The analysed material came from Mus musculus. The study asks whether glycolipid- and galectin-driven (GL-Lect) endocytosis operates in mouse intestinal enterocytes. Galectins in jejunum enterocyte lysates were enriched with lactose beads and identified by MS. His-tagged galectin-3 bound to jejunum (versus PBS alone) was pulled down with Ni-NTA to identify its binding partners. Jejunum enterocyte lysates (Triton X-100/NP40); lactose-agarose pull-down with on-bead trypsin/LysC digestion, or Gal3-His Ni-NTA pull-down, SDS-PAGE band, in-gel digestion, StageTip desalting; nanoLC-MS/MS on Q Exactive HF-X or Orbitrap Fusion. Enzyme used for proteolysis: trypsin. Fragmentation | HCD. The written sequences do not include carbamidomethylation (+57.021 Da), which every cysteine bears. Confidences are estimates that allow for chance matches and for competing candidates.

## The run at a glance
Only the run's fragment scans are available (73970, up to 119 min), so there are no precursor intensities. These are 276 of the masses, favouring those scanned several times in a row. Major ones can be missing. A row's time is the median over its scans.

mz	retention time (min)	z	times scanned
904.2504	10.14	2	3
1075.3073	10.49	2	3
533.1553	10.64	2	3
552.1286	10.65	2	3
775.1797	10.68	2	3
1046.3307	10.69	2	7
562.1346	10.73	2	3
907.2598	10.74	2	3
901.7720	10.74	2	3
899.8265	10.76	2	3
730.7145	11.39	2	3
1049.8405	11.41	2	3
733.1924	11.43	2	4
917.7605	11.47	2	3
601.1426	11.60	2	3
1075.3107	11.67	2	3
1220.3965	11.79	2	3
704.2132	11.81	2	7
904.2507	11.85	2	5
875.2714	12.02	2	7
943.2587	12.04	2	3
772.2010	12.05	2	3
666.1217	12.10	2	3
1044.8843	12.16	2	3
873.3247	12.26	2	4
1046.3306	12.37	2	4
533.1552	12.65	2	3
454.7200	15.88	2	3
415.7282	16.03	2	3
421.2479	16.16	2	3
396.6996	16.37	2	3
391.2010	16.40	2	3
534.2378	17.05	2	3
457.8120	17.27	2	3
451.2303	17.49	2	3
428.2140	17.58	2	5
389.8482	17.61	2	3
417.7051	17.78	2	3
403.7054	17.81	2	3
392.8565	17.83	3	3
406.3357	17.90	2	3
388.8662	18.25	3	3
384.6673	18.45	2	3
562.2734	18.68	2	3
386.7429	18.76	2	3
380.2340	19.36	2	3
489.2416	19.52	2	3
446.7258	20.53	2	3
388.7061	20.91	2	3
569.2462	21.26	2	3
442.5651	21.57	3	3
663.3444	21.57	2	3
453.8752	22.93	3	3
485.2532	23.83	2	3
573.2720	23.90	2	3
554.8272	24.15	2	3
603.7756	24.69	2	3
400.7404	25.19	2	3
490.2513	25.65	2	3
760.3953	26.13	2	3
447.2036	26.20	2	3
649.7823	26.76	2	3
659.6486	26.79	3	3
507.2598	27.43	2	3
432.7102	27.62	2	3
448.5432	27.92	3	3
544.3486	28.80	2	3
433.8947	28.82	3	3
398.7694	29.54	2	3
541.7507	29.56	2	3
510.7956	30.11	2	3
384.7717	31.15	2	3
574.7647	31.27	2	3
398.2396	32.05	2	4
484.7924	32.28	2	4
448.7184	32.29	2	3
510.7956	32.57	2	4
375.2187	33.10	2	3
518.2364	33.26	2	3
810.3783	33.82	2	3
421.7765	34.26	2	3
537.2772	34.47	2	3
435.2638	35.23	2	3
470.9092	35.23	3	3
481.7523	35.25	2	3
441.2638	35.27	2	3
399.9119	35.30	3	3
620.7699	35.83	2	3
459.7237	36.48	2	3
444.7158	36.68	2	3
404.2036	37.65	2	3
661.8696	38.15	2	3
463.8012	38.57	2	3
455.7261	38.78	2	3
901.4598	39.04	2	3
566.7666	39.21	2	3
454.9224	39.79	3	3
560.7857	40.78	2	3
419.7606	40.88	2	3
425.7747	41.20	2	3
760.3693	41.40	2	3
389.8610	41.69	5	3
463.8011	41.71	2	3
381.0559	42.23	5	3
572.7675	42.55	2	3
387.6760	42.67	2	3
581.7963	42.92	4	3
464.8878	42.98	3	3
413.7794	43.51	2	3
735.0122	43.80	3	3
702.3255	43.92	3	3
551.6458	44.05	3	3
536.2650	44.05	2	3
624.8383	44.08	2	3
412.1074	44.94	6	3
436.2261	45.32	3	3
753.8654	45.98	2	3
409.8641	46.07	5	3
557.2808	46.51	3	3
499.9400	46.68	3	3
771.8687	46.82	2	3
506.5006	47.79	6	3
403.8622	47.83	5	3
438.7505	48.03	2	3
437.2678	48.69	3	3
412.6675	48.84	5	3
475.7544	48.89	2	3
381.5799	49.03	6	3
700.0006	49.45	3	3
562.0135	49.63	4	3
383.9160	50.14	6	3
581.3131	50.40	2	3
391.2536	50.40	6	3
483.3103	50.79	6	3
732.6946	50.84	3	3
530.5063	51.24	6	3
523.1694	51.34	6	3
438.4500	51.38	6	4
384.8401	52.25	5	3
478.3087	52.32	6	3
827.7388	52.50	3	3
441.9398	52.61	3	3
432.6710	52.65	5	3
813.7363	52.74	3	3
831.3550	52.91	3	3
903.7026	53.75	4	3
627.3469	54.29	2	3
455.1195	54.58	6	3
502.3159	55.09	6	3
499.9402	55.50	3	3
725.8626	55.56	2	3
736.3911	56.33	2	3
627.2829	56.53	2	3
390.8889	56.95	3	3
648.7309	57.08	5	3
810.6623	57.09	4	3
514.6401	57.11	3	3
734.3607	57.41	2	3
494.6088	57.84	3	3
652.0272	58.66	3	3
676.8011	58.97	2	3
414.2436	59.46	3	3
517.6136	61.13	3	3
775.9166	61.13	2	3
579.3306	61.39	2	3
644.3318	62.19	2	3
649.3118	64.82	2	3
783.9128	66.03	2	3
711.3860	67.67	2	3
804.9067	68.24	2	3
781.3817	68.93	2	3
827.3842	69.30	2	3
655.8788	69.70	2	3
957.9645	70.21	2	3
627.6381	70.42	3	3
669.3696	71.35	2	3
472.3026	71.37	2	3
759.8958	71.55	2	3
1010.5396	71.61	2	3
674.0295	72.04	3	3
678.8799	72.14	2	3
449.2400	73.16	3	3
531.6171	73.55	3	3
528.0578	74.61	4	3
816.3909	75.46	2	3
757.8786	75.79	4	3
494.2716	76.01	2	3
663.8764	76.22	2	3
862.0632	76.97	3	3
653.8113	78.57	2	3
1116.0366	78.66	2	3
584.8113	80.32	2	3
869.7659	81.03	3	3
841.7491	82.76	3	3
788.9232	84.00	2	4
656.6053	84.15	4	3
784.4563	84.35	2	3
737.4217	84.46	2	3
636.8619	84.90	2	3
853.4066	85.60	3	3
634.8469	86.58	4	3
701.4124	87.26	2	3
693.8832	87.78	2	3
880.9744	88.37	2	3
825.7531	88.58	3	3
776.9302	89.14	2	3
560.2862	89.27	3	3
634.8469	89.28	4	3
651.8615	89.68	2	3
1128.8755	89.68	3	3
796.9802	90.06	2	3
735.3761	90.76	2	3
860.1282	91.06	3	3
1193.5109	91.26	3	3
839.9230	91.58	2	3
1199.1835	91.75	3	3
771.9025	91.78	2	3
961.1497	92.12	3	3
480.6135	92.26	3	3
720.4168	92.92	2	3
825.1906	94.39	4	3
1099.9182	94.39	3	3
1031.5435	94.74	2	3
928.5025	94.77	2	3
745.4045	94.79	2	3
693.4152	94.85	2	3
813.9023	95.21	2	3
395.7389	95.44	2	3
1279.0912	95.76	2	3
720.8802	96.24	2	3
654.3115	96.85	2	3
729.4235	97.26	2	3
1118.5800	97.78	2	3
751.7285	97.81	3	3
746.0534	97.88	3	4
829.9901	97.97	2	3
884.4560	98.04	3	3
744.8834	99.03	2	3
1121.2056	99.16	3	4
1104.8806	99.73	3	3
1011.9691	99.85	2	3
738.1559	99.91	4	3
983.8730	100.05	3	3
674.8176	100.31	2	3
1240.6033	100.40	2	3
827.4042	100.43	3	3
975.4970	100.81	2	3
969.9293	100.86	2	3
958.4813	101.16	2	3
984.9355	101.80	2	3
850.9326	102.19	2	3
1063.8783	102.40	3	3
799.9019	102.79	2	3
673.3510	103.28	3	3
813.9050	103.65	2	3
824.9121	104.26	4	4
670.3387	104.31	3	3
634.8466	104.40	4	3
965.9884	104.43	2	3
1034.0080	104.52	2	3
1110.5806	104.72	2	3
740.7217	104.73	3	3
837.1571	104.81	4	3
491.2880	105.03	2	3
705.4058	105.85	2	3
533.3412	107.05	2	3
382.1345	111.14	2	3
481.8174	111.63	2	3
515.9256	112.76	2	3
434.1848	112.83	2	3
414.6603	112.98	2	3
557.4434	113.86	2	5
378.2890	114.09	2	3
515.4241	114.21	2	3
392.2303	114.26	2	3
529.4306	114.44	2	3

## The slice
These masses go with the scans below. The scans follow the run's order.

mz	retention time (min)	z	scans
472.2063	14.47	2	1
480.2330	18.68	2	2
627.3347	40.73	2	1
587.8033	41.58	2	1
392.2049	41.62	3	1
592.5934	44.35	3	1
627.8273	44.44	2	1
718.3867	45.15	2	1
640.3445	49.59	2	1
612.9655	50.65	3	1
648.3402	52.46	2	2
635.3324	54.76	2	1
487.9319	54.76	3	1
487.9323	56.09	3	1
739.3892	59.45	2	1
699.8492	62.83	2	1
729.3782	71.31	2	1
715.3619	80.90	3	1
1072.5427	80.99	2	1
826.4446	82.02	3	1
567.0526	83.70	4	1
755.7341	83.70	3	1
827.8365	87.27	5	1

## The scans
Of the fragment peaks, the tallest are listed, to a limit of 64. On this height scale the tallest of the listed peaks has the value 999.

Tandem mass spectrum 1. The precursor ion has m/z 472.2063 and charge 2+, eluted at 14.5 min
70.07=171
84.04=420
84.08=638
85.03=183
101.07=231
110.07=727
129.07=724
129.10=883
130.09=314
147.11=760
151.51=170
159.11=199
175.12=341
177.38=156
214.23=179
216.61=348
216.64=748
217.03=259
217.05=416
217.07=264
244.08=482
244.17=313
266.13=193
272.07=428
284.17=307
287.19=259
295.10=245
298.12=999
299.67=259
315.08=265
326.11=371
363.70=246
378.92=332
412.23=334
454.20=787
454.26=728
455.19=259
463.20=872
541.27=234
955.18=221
Peak identities:
mz,ion
147.11,y1
284.17,y2
412.23,y4
541.27,y5
129.10,y1-H2O
130.09,y1-NH3
272.07,b2-NH3
101.07,a1
463.20,precursor-H2O²⁺
266.13,int(GAH)
84.04,imm(E-H2O)
84.08,imm(K-NH3)
110.07,imm(H)
What it could be:
1. QCNEGAHK (prob. 0.98)

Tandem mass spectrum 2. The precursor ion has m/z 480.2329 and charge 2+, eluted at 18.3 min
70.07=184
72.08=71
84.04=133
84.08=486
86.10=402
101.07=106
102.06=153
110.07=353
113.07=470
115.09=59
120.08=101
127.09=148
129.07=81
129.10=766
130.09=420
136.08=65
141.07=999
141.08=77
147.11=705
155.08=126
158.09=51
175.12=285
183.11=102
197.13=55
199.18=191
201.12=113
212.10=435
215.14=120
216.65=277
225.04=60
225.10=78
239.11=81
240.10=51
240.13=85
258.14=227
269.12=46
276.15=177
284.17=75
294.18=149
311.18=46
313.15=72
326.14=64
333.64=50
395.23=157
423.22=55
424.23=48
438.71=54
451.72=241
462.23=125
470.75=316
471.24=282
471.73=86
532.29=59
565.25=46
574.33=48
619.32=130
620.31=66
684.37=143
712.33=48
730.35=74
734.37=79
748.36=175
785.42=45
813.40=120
Peak identities:
mz,ion
147.11,y1
294.18,y2
395.23,y3
532.29,y4
619.32,y5
748.36,y6
438.71,y8²⁺
84.04,b1
141.07,b2
212.10,b3
333.64,b7²⁺
129.10,y1-H2O
130.09,y1-NH3
730.35,y6-H2O
113.07,a2
101.07,int(GA-CO)
129.07,int(GA)
225.10,int(SH)
239.11,int(HT)
326.14,int(SHT)
84.08,imm(K-NH3)
102.06,imm(E)
110.07,imm(H)
120.08,imm(F)
What it could be:
1. (+26)-GGAESHTFK (prob. 0.85)

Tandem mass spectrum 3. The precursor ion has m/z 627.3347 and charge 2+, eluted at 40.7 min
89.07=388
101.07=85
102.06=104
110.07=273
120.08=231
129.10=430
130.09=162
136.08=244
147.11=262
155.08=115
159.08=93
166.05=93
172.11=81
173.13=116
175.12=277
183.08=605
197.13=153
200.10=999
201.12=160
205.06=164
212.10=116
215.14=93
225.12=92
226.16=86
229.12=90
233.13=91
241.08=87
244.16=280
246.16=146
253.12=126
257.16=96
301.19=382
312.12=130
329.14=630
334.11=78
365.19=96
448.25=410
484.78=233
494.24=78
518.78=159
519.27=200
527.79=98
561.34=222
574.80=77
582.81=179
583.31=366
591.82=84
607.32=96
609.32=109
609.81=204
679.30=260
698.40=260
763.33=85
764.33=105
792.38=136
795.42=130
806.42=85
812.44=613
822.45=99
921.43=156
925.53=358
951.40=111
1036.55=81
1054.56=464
Peak identities:
mz,ion
147.11,y1
244.16,y2
301.19,y3
448.25,y4
561.34,y5
698.40,y6
812.44,y7
925.53,y8
1054.56,y9
527.79,y9²⁺
591.82,y10²⁺
200.10,b2
329.14,b3
806.42,b7
129.10,y1-H2O
130.09,y1-NH3
226.16,y2-H2O
795.42,y7-NH3
1036.55,y9-H2O
518.78,y9-H2O²⁺
519.27,y9-NH3²⁺
582.81,y10-H2O²⁺
583.31,y10-NH3²⁺
183.08,b2-NH3
312.12,b3-NH3
172.11,a2
155.08,int(GP)
365.19,int(INH)
494.24,int(EINH)
101.07,imm(Q)
102.06,imm(E)
110.07,imm(H)
120.08,imm(F)
What it could be:
1. AQEINHLFGPK (prob. 0.99)

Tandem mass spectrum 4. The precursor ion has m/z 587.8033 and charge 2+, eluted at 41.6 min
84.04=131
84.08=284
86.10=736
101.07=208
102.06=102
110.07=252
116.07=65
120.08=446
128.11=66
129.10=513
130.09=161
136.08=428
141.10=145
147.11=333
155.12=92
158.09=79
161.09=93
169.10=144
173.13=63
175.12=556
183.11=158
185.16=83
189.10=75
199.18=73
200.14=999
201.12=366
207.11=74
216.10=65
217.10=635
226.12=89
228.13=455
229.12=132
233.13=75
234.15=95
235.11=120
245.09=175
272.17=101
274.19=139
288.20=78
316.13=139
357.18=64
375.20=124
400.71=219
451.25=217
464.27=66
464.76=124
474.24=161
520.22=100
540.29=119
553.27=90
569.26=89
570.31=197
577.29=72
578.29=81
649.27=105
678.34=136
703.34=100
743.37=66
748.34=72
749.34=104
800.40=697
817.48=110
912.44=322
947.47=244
Peak identities:
mz,ion
175.12,y1
274.19,y2
540.29,y4
800.40,y6
400.71,y6²⁺
947.47,y7
474.24,y7²⁺
228.13,b2
375.20,b3
158.09,y1-NH3
200.14,a2
201.12,int(EV-CO)
229.12,int(EV)
84.04,imm(E-H2O)
86.10,imm(L/I)
102.06,imm(E)
110.07,imm(H)
120.08,imm(F)
136.08,imm(Y)
What it could be:
1. NIFPYHEVR (prob. 0.99)

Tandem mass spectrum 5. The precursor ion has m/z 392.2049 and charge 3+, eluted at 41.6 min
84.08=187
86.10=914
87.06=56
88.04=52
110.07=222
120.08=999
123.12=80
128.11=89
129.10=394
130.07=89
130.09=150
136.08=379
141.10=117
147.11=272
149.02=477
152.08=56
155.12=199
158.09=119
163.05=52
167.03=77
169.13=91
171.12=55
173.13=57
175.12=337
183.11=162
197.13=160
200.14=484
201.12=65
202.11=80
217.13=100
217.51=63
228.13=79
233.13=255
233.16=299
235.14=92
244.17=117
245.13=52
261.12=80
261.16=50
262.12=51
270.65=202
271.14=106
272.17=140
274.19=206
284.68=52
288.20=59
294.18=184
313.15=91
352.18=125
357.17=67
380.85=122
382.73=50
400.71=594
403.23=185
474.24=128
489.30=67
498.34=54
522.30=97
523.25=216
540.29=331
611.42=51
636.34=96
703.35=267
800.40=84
The same neutral mass as scan 4, in a different charge state and at about the same time. Shared peaks include scan 4's b2, y1, y2, y4, y6, y6²⁺ and y7²⁺.
Peak identities:
mz,ion
175.12,y1
274.19,y2
403.23,y3
540.29,y4
270.65,y4²⁺
703.35,y5
352.18,y5²⁺
800.40,y6
400.71,y6²⁺
474.24,y7²⁺
228.13,b2
158.09,y1-NH3
87.06,a1
200.14,a2
217.13,int(FP-CO)
233.13,int(PY-CO)
233.16,int(IF-CO)
245.13,int(FP)
261.12,int(PY)
261.16,int(IF)
86.10,imm(L/I)
110.07,imm(H)
120.08,imm(F)
136.08,imm(Y)
What it could be:
1. NIFPYHEVR (prob. 0.99)

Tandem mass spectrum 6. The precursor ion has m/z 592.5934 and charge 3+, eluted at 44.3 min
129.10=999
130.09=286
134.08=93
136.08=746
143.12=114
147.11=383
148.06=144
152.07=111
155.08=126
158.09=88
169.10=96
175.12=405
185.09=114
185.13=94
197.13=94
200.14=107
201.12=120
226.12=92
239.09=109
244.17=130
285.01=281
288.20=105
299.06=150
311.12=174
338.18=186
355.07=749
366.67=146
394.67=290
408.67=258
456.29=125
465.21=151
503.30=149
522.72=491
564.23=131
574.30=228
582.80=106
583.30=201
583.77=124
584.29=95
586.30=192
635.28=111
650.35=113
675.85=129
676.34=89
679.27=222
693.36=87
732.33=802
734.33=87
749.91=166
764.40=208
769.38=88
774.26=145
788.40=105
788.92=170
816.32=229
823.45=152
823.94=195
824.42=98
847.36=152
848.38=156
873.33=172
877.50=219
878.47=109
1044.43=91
Peak identities:
mz,ion
175.12,y1
635.28,y5
732.33,y6
366.67,y6²⁺
847.36,y7
564.23,b4
679.27,b5
816.32,b6
408.67,b6²⁺
465.21,b7²⁺
1044.43,b8
522.72,b8²⁺
158.09,y1-NH3
136.08,imm(Y)
What it could be:
1. DERYDHLDPAEMER (prob. 0.99)

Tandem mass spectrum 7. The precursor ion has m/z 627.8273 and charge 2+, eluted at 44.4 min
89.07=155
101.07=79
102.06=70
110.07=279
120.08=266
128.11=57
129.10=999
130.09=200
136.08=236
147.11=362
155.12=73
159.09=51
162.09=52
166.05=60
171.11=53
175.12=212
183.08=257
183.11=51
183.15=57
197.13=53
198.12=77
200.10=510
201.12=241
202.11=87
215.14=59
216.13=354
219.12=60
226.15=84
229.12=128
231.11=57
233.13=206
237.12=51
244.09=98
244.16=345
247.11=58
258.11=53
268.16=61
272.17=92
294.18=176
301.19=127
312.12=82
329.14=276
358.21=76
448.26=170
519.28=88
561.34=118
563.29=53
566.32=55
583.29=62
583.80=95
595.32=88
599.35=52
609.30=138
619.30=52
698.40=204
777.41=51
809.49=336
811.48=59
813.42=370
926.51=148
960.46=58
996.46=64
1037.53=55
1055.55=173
Against scan 3, this peptide measures about 0.99 Da heavier. Shared peaks include that scan's b2, b3, y1, y2, y3, y4, y5 and y6. Moved by the same mass: that scan's y7 to 813.42, y8 to 926.51, y9 to 1055.55.
Peak identities:
mz,ion
147.11,y1
244.16,y2
301.19,y3
448.26,y4
561.34,y5
698.40,y6
813.42,y7
926.51,y8
1055.55,y9
200.10,b2
329.14,b3
129.10,y1-H2O
130.09,y1-NH3
226.15,y2-H2O
1037.53,y9-H2O
519.28,y9-H2O²⁺
583.80,y10-NH3²⁺
183.08,b2-NH3
312.12,b3-NH3
201.12,int(IN(deam)-CO)
229.12,int(IN(deam))
258.11,int(QE)
101.07,imm(Q)
102.06,imm(E)
110.07,imm(H)
120.08,imm(F)
What it could be:
1. AQEIN(deam)HLFGPK (prob. 0.99)

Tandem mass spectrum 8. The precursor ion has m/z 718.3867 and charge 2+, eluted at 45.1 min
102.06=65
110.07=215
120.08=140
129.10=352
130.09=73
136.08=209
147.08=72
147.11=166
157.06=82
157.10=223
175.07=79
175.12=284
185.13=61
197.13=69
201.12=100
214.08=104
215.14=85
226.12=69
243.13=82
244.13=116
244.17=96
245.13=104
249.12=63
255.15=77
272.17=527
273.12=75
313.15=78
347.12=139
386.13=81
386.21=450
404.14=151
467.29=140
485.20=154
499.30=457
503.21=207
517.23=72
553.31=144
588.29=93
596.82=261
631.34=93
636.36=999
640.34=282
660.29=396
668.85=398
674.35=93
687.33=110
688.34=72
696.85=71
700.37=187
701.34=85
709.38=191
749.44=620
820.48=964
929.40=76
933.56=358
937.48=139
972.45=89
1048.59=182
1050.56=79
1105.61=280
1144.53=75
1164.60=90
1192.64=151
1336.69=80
Peak identities:
mz,ion
175.12,y1
272.17,y2
386.21,y3
499.30,y4
636.36,y5
749.44,y6
820.48,y7
933.56,y8
467.29,y8²⁺
1048.59,y9
1105.61,y10
553.31,y10²⁺
1192.64,y11
596.82,y11²⁺
640.34,y12²⁺
1336.69,y13
668.85,y13²⁺
157.10,b2
244.13,b3
503.21,b6
687.33,b8
937.48,b10
1050.56,b11
1164.60,b12
631.34,b13²⁺
255.15,y2-NH3
226.12,b3-H2O
313.15,b4-H2O
485.20,b6-H2O
129.10,a2
709.38,precursor-H2O²⁺
147.08,int(SS-CO)
157.06,int(SS-H2O)
175.07,int(SS)
185.13,int(IA)
347.12,int(SSGD)
110.07,imm(H)
What it could be:
1. VGSSGDIALHLNPR (prob. 0.99)

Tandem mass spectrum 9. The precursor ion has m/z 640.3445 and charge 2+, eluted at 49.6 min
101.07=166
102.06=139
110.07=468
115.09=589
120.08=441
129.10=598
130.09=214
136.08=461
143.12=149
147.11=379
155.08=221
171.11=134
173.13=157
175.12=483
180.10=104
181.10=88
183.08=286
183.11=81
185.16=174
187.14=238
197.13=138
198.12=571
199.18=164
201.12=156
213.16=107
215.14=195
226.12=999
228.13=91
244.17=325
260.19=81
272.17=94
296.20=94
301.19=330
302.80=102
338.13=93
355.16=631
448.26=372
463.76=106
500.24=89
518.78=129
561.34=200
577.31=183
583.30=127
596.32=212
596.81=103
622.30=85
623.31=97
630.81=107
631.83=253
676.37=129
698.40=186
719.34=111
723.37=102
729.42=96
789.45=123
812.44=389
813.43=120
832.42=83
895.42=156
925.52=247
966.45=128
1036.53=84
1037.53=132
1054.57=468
Against scan 3, the neutral mass is about 26.02 Da heavier. Recurring here: that scan's y2, y3, y4, y5, y6, y7, y8 and y9. Moved by the same mass: scan 3's b2 to 226.12, b3 to 355.16, b7 to 832.42.
Peak identities:
mz,ion
147.11,y1
244.17,y2
301.19,y3
448.26,y4
561.34,y5
698.40,y6
812.44,y7
925.52,y8
1054.57,y9
226.12,b2
355.16,b3
719.34,b6
832.42,b7
1036.53,b9
129.10,y1-H2O
130.09,y1-NH3
1037.53,y9-NH3
518.78,y9-H2O²⁺
583.30,y10-NH3²⁺
338.13,b3-NH3
198.12,a2
631.83,precursor-NH3²⁺
155.08,int(GP)
228.13,int(IN)
101.07,imm(Q)
102.06,imm(E)
110.07,imm(H)
120.08,imm(F)
What it could be:
1. (+26)-AQEINHLFGPK (prob. 0.85)

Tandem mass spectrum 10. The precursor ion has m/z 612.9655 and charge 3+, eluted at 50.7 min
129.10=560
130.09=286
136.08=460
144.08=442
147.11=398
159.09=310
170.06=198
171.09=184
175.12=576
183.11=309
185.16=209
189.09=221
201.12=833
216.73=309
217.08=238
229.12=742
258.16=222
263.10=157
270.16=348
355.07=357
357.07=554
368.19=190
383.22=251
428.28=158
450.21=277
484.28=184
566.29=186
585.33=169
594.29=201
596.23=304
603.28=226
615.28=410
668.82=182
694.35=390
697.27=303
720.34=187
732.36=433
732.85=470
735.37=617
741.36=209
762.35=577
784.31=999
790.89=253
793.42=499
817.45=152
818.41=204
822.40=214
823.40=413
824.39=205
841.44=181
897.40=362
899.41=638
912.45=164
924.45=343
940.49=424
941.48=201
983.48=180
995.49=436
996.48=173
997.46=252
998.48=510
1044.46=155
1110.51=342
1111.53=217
Peak identities:
mz,ion
147.11,y1
596.23,y5
697.27,y6
784.31,y7
897.40,y8
1044.46,y9
217.08,b2
566.29,b5
694.35,b6
793.42,b7
940.49,b8
129.10,y1-H2O
130.09,y1-NH3
189.09,a2
What it could be:
1. SEVLHQVFISTCDSSK (prob. 0.99)

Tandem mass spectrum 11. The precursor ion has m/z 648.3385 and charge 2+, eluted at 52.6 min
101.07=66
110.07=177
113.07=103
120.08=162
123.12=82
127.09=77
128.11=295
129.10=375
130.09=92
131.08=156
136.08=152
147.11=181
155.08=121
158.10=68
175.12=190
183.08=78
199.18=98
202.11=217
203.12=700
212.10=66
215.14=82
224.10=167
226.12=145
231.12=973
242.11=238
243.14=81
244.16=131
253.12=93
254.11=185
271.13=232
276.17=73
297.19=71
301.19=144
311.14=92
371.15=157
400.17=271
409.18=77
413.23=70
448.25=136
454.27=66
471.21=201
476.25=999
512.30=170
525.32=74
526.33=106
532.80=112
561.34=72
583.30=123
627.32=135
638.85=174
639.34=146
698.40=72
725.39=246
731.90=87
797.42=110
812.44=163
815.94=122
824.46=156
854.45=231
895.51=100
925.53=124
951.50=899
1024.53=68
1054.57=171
Against scan 3, the neutral mass is about 42.01 Da heavier. Shared peaks include scan 3's y2, y3, y4, y5, y6, y7, y8 and y9. Moved by the same mass: scan 3's b2 to 242.11, b3 to 371.15.
Peak identities:
mz,ion
147.11,y1
244.16,y2
301.19,y3
448.25,y4
561.34,y5
698.40,y6
812.44,y7
925.53,y8
1054.57,y9
242.11,b2
371.15,b3
129.10,y1-H2O
130.09,y1-NH3
583.30,y10-NH3²⁺
224.10,b2-H2O
639.34,precursor-H2O²⁺
101.07,imm(Q)
110.07,imm(H)
120.08,imm(F)
What it could be:
1. (ac)-AQEINHLFGPK (prob. 0.90)

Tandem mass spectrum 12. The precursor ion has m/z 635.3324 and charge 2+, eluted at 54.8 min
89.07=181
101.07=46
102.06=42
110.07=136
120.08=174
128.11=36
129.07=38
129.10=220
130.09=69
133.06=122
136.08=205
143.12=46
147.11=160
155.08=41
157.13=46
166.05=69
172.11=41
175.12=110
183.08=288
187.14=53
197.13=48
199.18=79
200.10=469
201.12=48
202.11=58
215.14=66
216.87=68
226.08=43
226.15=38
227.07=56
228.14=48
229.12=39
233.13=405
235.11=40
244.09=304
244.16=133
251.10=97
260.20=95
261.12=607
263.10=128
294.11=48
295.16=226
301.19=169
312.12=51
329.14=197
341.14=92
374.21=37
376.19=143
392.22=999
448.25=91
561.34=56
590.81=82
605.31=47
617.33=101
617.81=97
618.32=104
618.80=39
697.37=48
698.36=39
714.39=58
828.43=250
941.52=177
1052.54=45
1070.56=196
Compared with scan 3, the neutral mass is about 16.00 Da heavier. Recurring here: scan 3's b2, b3, y1, y2, y3, y4 and y5. Moved by the same mass: that scan's y6 to 714.39, y7 to 828.43, y8 to 941.52, y9 to 1070.56.
Peak identities:
mz,ion
147.11,y1
244.16,y2
301.19,y3
448.25,y4
561.34,y5
714.39,y6
828.43,y7
941.52,y8
1070.56,y9
200.10,b2
329.14,b3
129.10,y1-H2O
130.09,y1-NH3
226.15,y2-H2O
697.37,y6-NH3
590.81,y10-H2O²⁺
183.08,b2-NH3
312.12,b3-NH3
172.11,a2
101.07,imm(Q)
102.06,imm(E)
110.07,imm(H)
120.08,imm(F)
What it could be:
1. AQEINH(ox)LFGPK (prob. 0.90)

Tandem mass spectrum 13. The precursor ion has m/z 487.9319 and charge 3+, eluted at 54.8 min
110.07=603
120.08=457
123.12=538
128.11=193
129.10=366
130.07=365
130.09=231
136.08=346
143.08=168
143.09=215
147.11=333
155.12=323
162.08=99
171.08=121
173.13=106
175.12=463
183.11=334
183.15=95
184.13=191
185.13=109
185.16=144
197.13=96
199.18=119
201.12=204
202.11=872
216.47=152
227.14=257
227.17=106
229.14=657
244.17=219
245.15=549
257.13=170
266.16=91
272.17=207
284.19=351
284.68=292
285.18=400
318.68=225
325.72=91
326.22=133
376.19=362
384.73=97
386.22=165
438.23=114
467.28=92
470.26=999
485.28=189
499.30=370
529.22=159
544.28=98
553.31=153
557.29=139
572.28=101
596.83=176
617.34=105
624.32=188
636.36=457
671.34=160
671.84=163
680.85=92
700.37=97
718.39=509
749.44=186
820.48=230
Against scan 8, this peptide measures about 26.02 Da heavier. Shared peaks include that scan's y3, y4, y5, y6, y7, y8²⁺, y10²⁺ and y11²⁺. Shifted by that mass: that scan's b2 to 183.11, b6 to 529.22.
Peak identities:
mz,ion
175.12,y1
272.17,y2
386.22,y3
499.30,y4
636.36,y5
318.68,y5²⁺
749.44,y6
820.48,y7
467.28,y8²⁺
553.31,y10²⁺
596.83,y11²⁺
183.11,b2
529.22,b6
155.12,a2
110.07,imm(H)
What it could be:
1. (+26)-VGSSGDIALHLNPR (prob. 0.85)

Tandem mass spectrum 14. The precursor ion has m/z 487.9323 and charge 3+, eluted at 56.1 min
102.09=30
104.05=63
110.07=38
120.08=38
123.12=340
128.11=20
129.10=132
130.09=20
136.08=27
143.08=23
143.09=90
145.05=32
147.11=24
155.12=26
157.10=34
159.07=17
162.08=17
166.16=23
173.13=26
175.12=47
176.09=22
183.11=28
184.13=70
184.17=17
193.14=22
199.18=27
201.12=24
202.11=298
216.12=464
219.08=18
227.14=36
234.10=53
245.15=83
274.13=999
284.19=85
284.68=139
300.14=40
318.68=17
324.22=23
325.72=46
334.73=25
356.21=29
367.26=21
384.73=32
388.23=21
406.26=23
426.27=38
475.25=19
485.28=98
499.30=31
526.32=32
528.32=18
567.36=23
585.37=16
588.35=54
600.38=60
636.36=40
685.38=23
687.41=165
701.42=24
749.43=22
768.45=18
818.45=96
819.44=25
Peak identities: none made
What it could be: not identified

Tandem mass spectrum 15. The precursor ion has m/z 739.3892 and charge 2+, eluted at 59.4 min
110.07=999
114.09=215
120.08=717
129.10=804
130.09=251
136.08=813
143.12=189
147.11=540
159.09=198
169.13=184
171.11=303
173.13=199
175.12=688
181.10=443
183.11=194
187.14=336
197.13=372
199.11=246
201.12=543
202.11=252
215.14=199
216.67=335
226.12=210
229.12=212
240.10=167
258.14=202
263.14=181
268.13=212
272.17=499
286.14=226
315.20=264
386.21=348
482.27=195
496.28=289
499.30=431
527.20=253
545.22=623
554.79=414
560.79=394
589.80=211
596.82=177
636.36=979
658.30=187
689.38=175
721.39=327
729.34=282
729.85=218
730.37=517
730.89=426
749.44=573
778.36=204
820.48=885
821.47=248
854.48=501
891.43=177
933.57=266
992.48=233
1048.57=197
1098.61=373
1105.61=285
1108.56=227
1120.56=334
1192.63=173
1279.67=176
Compared with scan 8, the neutral mass is about 42.00 Da heavier. Shared peaks include that scan's y5, y6, y7, y8, y9, y10, y11 and y11²⁺. Shifted by that mass: scan 8's b2 to 199.11, b3 to 286.14, b6 to 545.22, b8 to 729.34.
Peak identities:
mz,ion
175.12,y1
272.17,y2
386.21,y3
499.30,y4
636.36,y5
749.44,y6
820.48,y7
933.57,y8
1048.57,y9
1105.61,y10
1192.63,y11
596.82,y11²⁺
1279.67,y12
199.11,b2
286.14,b3
545.22,b6
658.30,b7
729.34,b8
482.27,y4-NH3
181.10,b2-H2O
268.13,b3-H2O
527.20,b6-H2O
114.09,a1
171.11,a2
258.14,a3
730.37,precursor-H2O²⁺
730.89,precursor-NH3²⁺
201.12,int(DI-CO)
229.12,int(DI)
110.07,imm(H)
What it could be:
1. (ac)-VGSSGDIALHLNPR (prob. 0.85)

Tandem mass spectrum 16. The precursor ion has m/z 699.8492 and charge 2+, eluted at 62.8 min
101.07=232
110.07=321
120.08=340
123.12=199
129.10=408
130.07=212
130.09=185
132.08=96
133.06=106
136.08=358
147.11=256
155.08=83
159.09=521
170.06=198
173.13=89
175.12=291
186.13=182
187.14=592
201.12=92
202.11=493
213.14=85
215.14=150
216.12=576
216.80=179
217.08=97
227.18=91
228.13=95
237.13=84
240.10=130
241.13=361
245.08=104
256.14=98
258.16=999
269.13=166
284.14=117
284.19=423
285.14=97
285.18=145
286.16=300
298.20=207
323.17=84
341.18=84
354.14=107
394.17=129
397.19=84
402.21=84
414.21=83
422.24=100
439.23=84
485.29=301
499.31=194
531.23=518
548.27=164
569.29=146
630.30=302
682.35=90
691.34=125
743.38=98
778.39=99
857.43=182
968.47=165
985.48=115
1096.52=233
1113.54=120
Peak identities:
mz,ion
133.06,y1
394.17,y4
531.23,y5
630.30,y6
743.38,y7
857.43,y8
985.48,y9
1113.54,y10
286.16,b2
414.21,b3
968.47,y9-NH3
1096.52,y10-NH3
397.19,b3-NH3
258.16,a2
691.34,precursor-NH3²⁺
101.07,imm(Q)
110.07,imm(H)
120.08,imm(F)
159.09,imm(W)
What it could be:
1. WVQQNIVHFGGN (prob. 0.99)

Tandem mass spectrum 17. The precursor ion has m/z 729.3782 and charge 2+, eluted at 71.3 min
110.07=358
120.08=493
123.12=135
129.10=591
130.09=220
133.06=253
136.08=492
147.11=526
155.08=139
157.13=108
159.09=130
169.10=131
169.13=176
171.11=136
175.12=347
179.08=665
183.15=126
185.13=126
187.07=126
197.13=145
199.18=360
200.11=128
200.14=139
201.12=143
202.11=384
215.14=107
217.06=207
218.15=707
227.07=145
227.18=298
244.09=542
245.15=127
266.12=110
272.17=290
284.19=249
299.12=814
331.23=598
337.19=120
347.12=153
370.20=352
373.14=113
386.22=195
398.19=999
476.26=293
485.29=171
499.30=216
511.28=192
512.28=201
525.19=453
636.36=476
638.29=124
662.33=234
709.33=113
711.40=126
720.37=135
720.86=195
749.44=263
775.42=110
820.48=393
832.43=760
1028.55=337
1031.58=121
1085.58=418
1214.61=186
Against scan 8, the neutral mass is about 21.98 Da heavier. Shared peaks include that scan's y1, y2, y3, y4, y5, y6 and y7. Shifted by that mass: scan 8's b6 to 525.19.
Peak identities:
mz,ion
175.12,y1
272.17,y2
386.22,y3
499.30,y4
636.36,y5
749.44,y6
820.48,y7
525.19,b6
129.10,a2
720.37,precursor-H2O²⁺
110.07,imm(H)
What it could be:
1. VGSSGDIALHLNPR plus a sodium ion in place of a proton (+21.982 Da), site not determined (prob. 0.90)

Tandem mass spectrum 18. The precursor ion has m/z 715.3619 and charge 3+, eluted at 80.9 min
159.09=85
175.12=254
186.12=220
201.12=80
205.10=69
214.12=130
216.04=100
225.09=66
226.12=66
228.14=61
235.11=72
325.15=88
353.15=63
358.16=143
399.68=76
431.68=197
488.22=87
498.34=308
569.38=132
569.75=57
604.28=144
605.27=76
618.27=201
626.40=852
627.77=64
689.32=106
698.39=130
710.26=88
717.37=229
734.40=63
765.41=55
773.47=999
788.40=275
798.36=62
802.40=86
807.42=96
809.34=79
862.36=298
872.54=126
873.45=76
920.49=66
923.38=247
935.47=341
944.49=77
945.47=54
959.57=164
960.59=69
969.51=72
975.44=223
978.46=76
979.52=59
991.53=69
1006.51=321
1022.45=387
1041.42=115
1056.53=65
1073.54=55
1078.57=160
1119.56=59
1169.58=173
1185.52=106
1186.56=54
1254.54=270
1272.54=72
Peak identities:
mz,ion
175.12,y1
498.34,y4
569.38,y5
626.40,y6
773.47,y7
872.54,y8
959.57,y9
214.12,b2
923.38,b9
1022.45,b10
1185.52,b11
1272.54,b12
1006.51,y19-H2O²⁺
604.28,b6-H2O
605.27,b6-NH3
1254.54,b12-H2O
627.77,b12-H2O²⁺
186.12,a2
205.10,int(FG)
226.12,int(GAP)
What it could be:
1. NVVGDHADDVYSVFGAPILR (prob. 0.99)
Apparently also in the isolation window: M(ox)IHGYPM(ox)IYAFALNWER [z=3] - b5 618.27, y5 717.37, y6 788.40, b7 862.36, y7 935.47, b8 975.44, y9 1169.58

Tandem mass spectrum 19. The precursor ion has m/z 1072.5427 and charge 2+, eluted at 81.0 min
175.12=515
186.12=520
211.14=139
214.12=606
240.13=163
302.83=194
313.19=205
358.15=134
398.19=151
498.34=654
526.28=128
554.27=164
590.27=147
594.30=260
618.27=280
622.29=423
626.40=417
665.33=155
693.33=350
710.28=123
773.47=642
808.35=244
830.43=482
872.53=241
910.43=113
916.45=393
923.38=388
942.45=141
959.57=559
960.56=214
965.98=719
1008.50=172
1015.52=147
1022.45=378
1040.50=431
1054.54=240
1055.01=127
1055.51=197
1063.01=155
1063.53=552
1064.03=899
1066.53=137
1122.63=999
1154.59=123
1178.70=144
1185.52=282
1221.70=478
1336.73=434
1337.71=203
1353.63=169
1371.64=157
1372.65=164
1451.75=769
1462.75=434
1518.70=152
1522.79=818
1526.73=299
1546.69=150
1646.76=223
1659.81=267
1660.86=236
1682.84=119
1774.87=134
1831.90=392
The same neutral mass as scan 18, at another charge and at about the same time. The peaks in common include that scan's b10, b11, y1, y4, y6, y7, y8 and y9.
Peak identities:
mz,ion
175.12,y1
498.34,y4
626.40,y6
773.47,y7
872.53,y8
959.57,y9
1122.63,y10
1221.70,y11
1336.73,y12
1451.75,y13
1522.79,y14
830.43,y15²⁺
1774.87,y16
1831.90,y17
916.45,y17²⁺
965.98,y18²⁺
1015.52,y19²⁺
214.12,b2
313.19,b3
622.29,b6
693.33,b7
808.35,b8
923.38,b9
1022.45,b10
1185.52,b11
1371.64,b13
1518.70,b14
1646.76,b16
1353.63,b13-H2O
186.12,a2
594.30,a6
1063.53,precursor-H2O²⁺
1064.03,precursor-NH3²⁺
211.14,int(PI)
1372.65,b13+i
What it could be:
1. NVVGDHADDVYSVFGAPILR (prob. 0.99)

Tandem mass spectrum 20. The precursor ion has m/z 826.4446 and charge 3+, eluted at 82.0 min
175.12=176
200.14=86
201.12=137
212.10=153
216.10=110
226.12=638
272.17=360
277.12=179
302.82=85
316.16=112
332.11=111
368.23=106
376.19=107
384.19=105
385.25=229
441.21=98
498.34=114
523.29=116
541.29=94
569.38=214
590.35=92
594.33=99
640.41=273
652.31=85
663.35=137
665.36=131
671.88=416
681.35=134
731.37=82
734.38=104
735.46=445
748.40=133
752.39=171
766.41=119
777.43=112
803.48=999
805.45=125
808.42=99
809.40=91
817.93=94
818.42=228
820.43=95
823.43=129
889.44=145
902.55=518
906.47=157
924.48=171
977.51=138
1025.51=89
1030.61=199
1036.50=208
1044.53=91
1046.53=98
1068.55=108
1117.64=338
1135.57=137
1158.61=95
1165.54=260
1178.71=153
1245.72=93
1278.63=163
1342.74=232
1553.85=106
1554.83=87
Peak identities:
mz,ion
175.12,y1
272.17,y2
385.25,y3
498.34,y4
569.38,y5
640.41,y6
803.48,y7
902.55,y8
1030.61,y9
1117.64,y10
1342.74,y13
671.88,y13²⁺
1553.85,y15
777.43,y15²⁺
384.19,b4
681.35,b7
752.39,b8
823.43,b9
924.48,b10
1135.57,b12
368.23,y3-NH3
663.35,b7-H2O
734.38,b8-H2O
906.47,b10-H2O
820.43,precursor-H2O³⁺
201.12,int(SL)
212.10,int(PN)
216.10,int(SQ)
226.12,int(PQ)
441.21,int(PGASQ)
523.29,int(PQPSL)
What it could be:
1. SAPQPSLAATPNPGASQVYAALLPR (prob. 0.99)

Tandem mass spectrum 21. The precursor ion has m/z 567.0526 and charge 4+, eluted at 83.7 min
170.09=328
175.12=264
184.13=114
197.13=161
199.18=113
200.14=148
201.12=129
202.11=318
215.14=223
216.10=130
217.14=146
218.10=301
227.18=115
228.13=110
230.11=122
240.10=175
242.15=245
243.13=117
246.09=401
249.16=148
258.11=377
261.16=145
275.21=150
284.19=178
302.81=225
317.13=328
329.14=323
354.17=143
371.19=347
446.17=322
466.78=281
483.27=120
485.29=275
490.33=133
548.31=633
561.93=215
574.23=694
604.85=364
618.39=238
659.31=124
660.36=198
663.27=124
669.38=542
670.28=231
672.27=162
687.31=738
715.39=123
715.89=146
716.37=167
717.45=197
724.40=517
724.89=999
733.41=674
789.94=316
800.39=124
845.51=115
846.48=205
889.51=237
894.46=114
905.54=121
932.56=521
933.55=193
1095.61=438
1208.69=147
Peak identities:
mz,ion
275.21,y2
490.33,y4
618.39,y5
717.45,y6
845.51,y7
932.56,y8
466.78,y8²⁺
1095.61,y9
548.31,y9²⁺
1208.69,y10
604.85,y10²⁺
669.38,y11²⁺
733.41,y12²⁺
789.94,y13²⁺
846.48,y14²⁺
246.09,b2
317.13,b3
446.17,b4
574.23,b5
687.31,b6
800.39,b7
660.36,y11-H2O²⁺
724.40,y12-H2O²⁺
724.89,y12-NH3²⁺
670.28,b6-NH3
218.10,a2
659.31,a6
199.18,int(II-CO)
200.14,int(QV-CO)
215.14,int(EI-CO)
216.10,int(SQ)
227.18,int(II)
228.13,int(QV)
230.11,int(EQ-CO)
240.10,int(EQ-H2O)
242.15,int(QI)
243.13,int(EI)
258.11,int(EQ)
329.14,int(AEQ)
371.19,int(EQI)
What it could be:
1. NMAEQIIQEIYSQVQSKKK (prob. 0.99)

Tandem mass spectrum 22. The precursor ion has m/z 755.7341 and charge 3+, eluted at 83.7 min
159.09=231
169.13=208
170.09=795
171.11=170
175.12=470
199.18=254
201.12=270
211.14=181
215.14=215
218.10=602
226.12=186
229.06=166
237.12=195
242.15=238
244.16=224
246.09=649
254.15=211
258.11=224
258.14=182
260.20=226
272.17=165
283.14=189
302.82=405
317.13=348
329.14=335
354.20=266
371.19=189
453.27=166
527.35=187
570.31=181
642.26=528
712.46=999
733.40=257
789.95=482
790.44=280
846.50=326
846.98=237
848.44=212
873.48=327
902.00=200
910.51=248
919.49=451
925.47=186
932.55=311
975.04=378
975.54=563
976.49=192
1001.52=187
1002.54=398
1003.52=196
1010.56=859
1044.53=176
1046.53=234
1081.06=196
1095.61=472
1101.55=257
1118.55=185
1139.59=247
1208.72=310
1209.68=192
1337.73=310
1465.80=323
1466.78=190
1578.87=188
The same neutral mass as scan 21, in a different charge state and at about the same time. Recurring here: that scan's b2, b3, y8, y9, y12²⁺, y13²⁺ and y14²⁺.
Peak identities:
mz,ion
932.55,y8
1095.61,y9
1208.72,y10
1337.73,y11
1465.80,y12
733.40,y12²⁺
1578.87,y13
789.95,y13²⁺
846.50,y14²⁺
910.51,y15²⁺
975.04,y16²⁺
1010.56,y17²⁺
246.09,b2
317.13,b3
902.00,y15-NH3²⁺
229.06,b2-NH3
218.10,a2
329.14,int(AEQ)
371.19,int(EQI)
975.54,y16²⁺+i
What it could be:
1. NMAEQIIQEIYSQVQSKKK (prob. 0.99)

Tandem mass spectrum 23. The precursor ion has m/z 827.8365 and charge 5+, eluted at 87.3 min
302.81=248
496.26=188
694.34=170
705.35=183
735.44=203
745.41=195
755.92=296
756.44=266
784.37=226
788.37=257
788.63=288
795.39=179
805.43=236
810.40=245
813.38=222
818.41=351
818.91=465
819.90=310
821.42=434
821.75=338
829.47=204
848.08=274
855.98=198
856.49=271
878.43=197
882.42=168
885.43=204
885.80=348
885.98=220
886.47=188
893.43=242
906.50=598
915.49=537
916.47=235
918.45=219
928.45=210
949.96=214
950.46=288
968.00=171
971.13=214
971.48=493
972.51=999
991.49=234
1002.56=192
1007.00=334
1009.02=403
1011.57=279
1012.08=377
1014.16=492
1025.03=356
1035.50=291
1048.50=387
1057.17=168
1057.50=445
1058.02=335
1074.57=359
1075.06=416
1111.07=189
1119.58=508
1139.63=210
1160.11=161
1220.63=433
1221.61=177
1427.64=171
Peak identities:
mz,ion
755.92,y14²⁺
855.98,y16²⁺
906.50,y17²⁺
1011.57,y19²⁺
915.49,y26³⁺
878.43,b7
496.26,b8²⁺
893.43,b15²⁺
949.96,b16²⁺
1007.00,b17²⁺
1057.50,b18²⁺
705.35,b18³⁺
1002.56,y19-H2O²⁺
1048.50,b18-H2O²⁺
950.46,b16²⁺+i
1012.08,y19²⁺+i
What it could be:
1. HRPDLCVIWVDAHADINTPLTTVSGNIHGQPLSFLIK (prob. 0.90)

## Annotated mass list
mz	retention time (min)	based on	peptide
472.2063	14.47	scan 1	QCNEGAHK
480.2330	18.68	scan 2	(+26)-GGAESHTFK
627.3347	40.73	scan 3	AQEINHLFGPK
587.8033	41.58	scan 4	NIFPYHEVR
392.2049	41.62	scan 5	NIFPYHEVR
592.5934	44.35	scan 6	DERYDHLDPAEMER
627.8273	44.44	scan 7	AQEIN(deam)HLFGPK
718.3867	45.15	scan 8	VGSSGDIALHLNPR
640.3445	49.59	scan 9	(+26)-AQEINHLFGPK
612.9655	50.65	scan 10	SEVLHQVFISTCDSSK
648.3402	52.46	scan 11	(ac)-AQEINHLFGPK
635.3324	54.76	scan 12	AQEINH(ox)LFGPK
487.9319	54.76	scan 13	(+26)-VGSSGDIALHLNPR
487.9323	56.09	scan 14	unassigned
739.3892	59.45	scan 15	(ac)-VGSSGDIALHLNPR
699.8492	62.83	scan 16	WVQQNIVHFGGN
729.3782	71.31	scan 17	VGSSGDIALHLNPR + a sodium ion in place of a proton (+21.982 Da) (site open)
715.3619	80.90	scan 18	NVVGDHADDVYSVFGAPILR
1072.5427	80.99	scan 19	NVVGDHADDVYSVFGAPILR
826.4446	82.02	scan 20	SAPQPSLAATPNPGASQVYAALLPR
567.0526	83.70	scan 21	NMAEQIIQEIYSQVQSKKK
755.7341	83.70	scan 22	NMAEQIIQEIYSQVQSKKK
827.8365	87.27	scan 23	HRPDLCVIWVDAHADINTPLTTVSGNIHGQPLSFLIK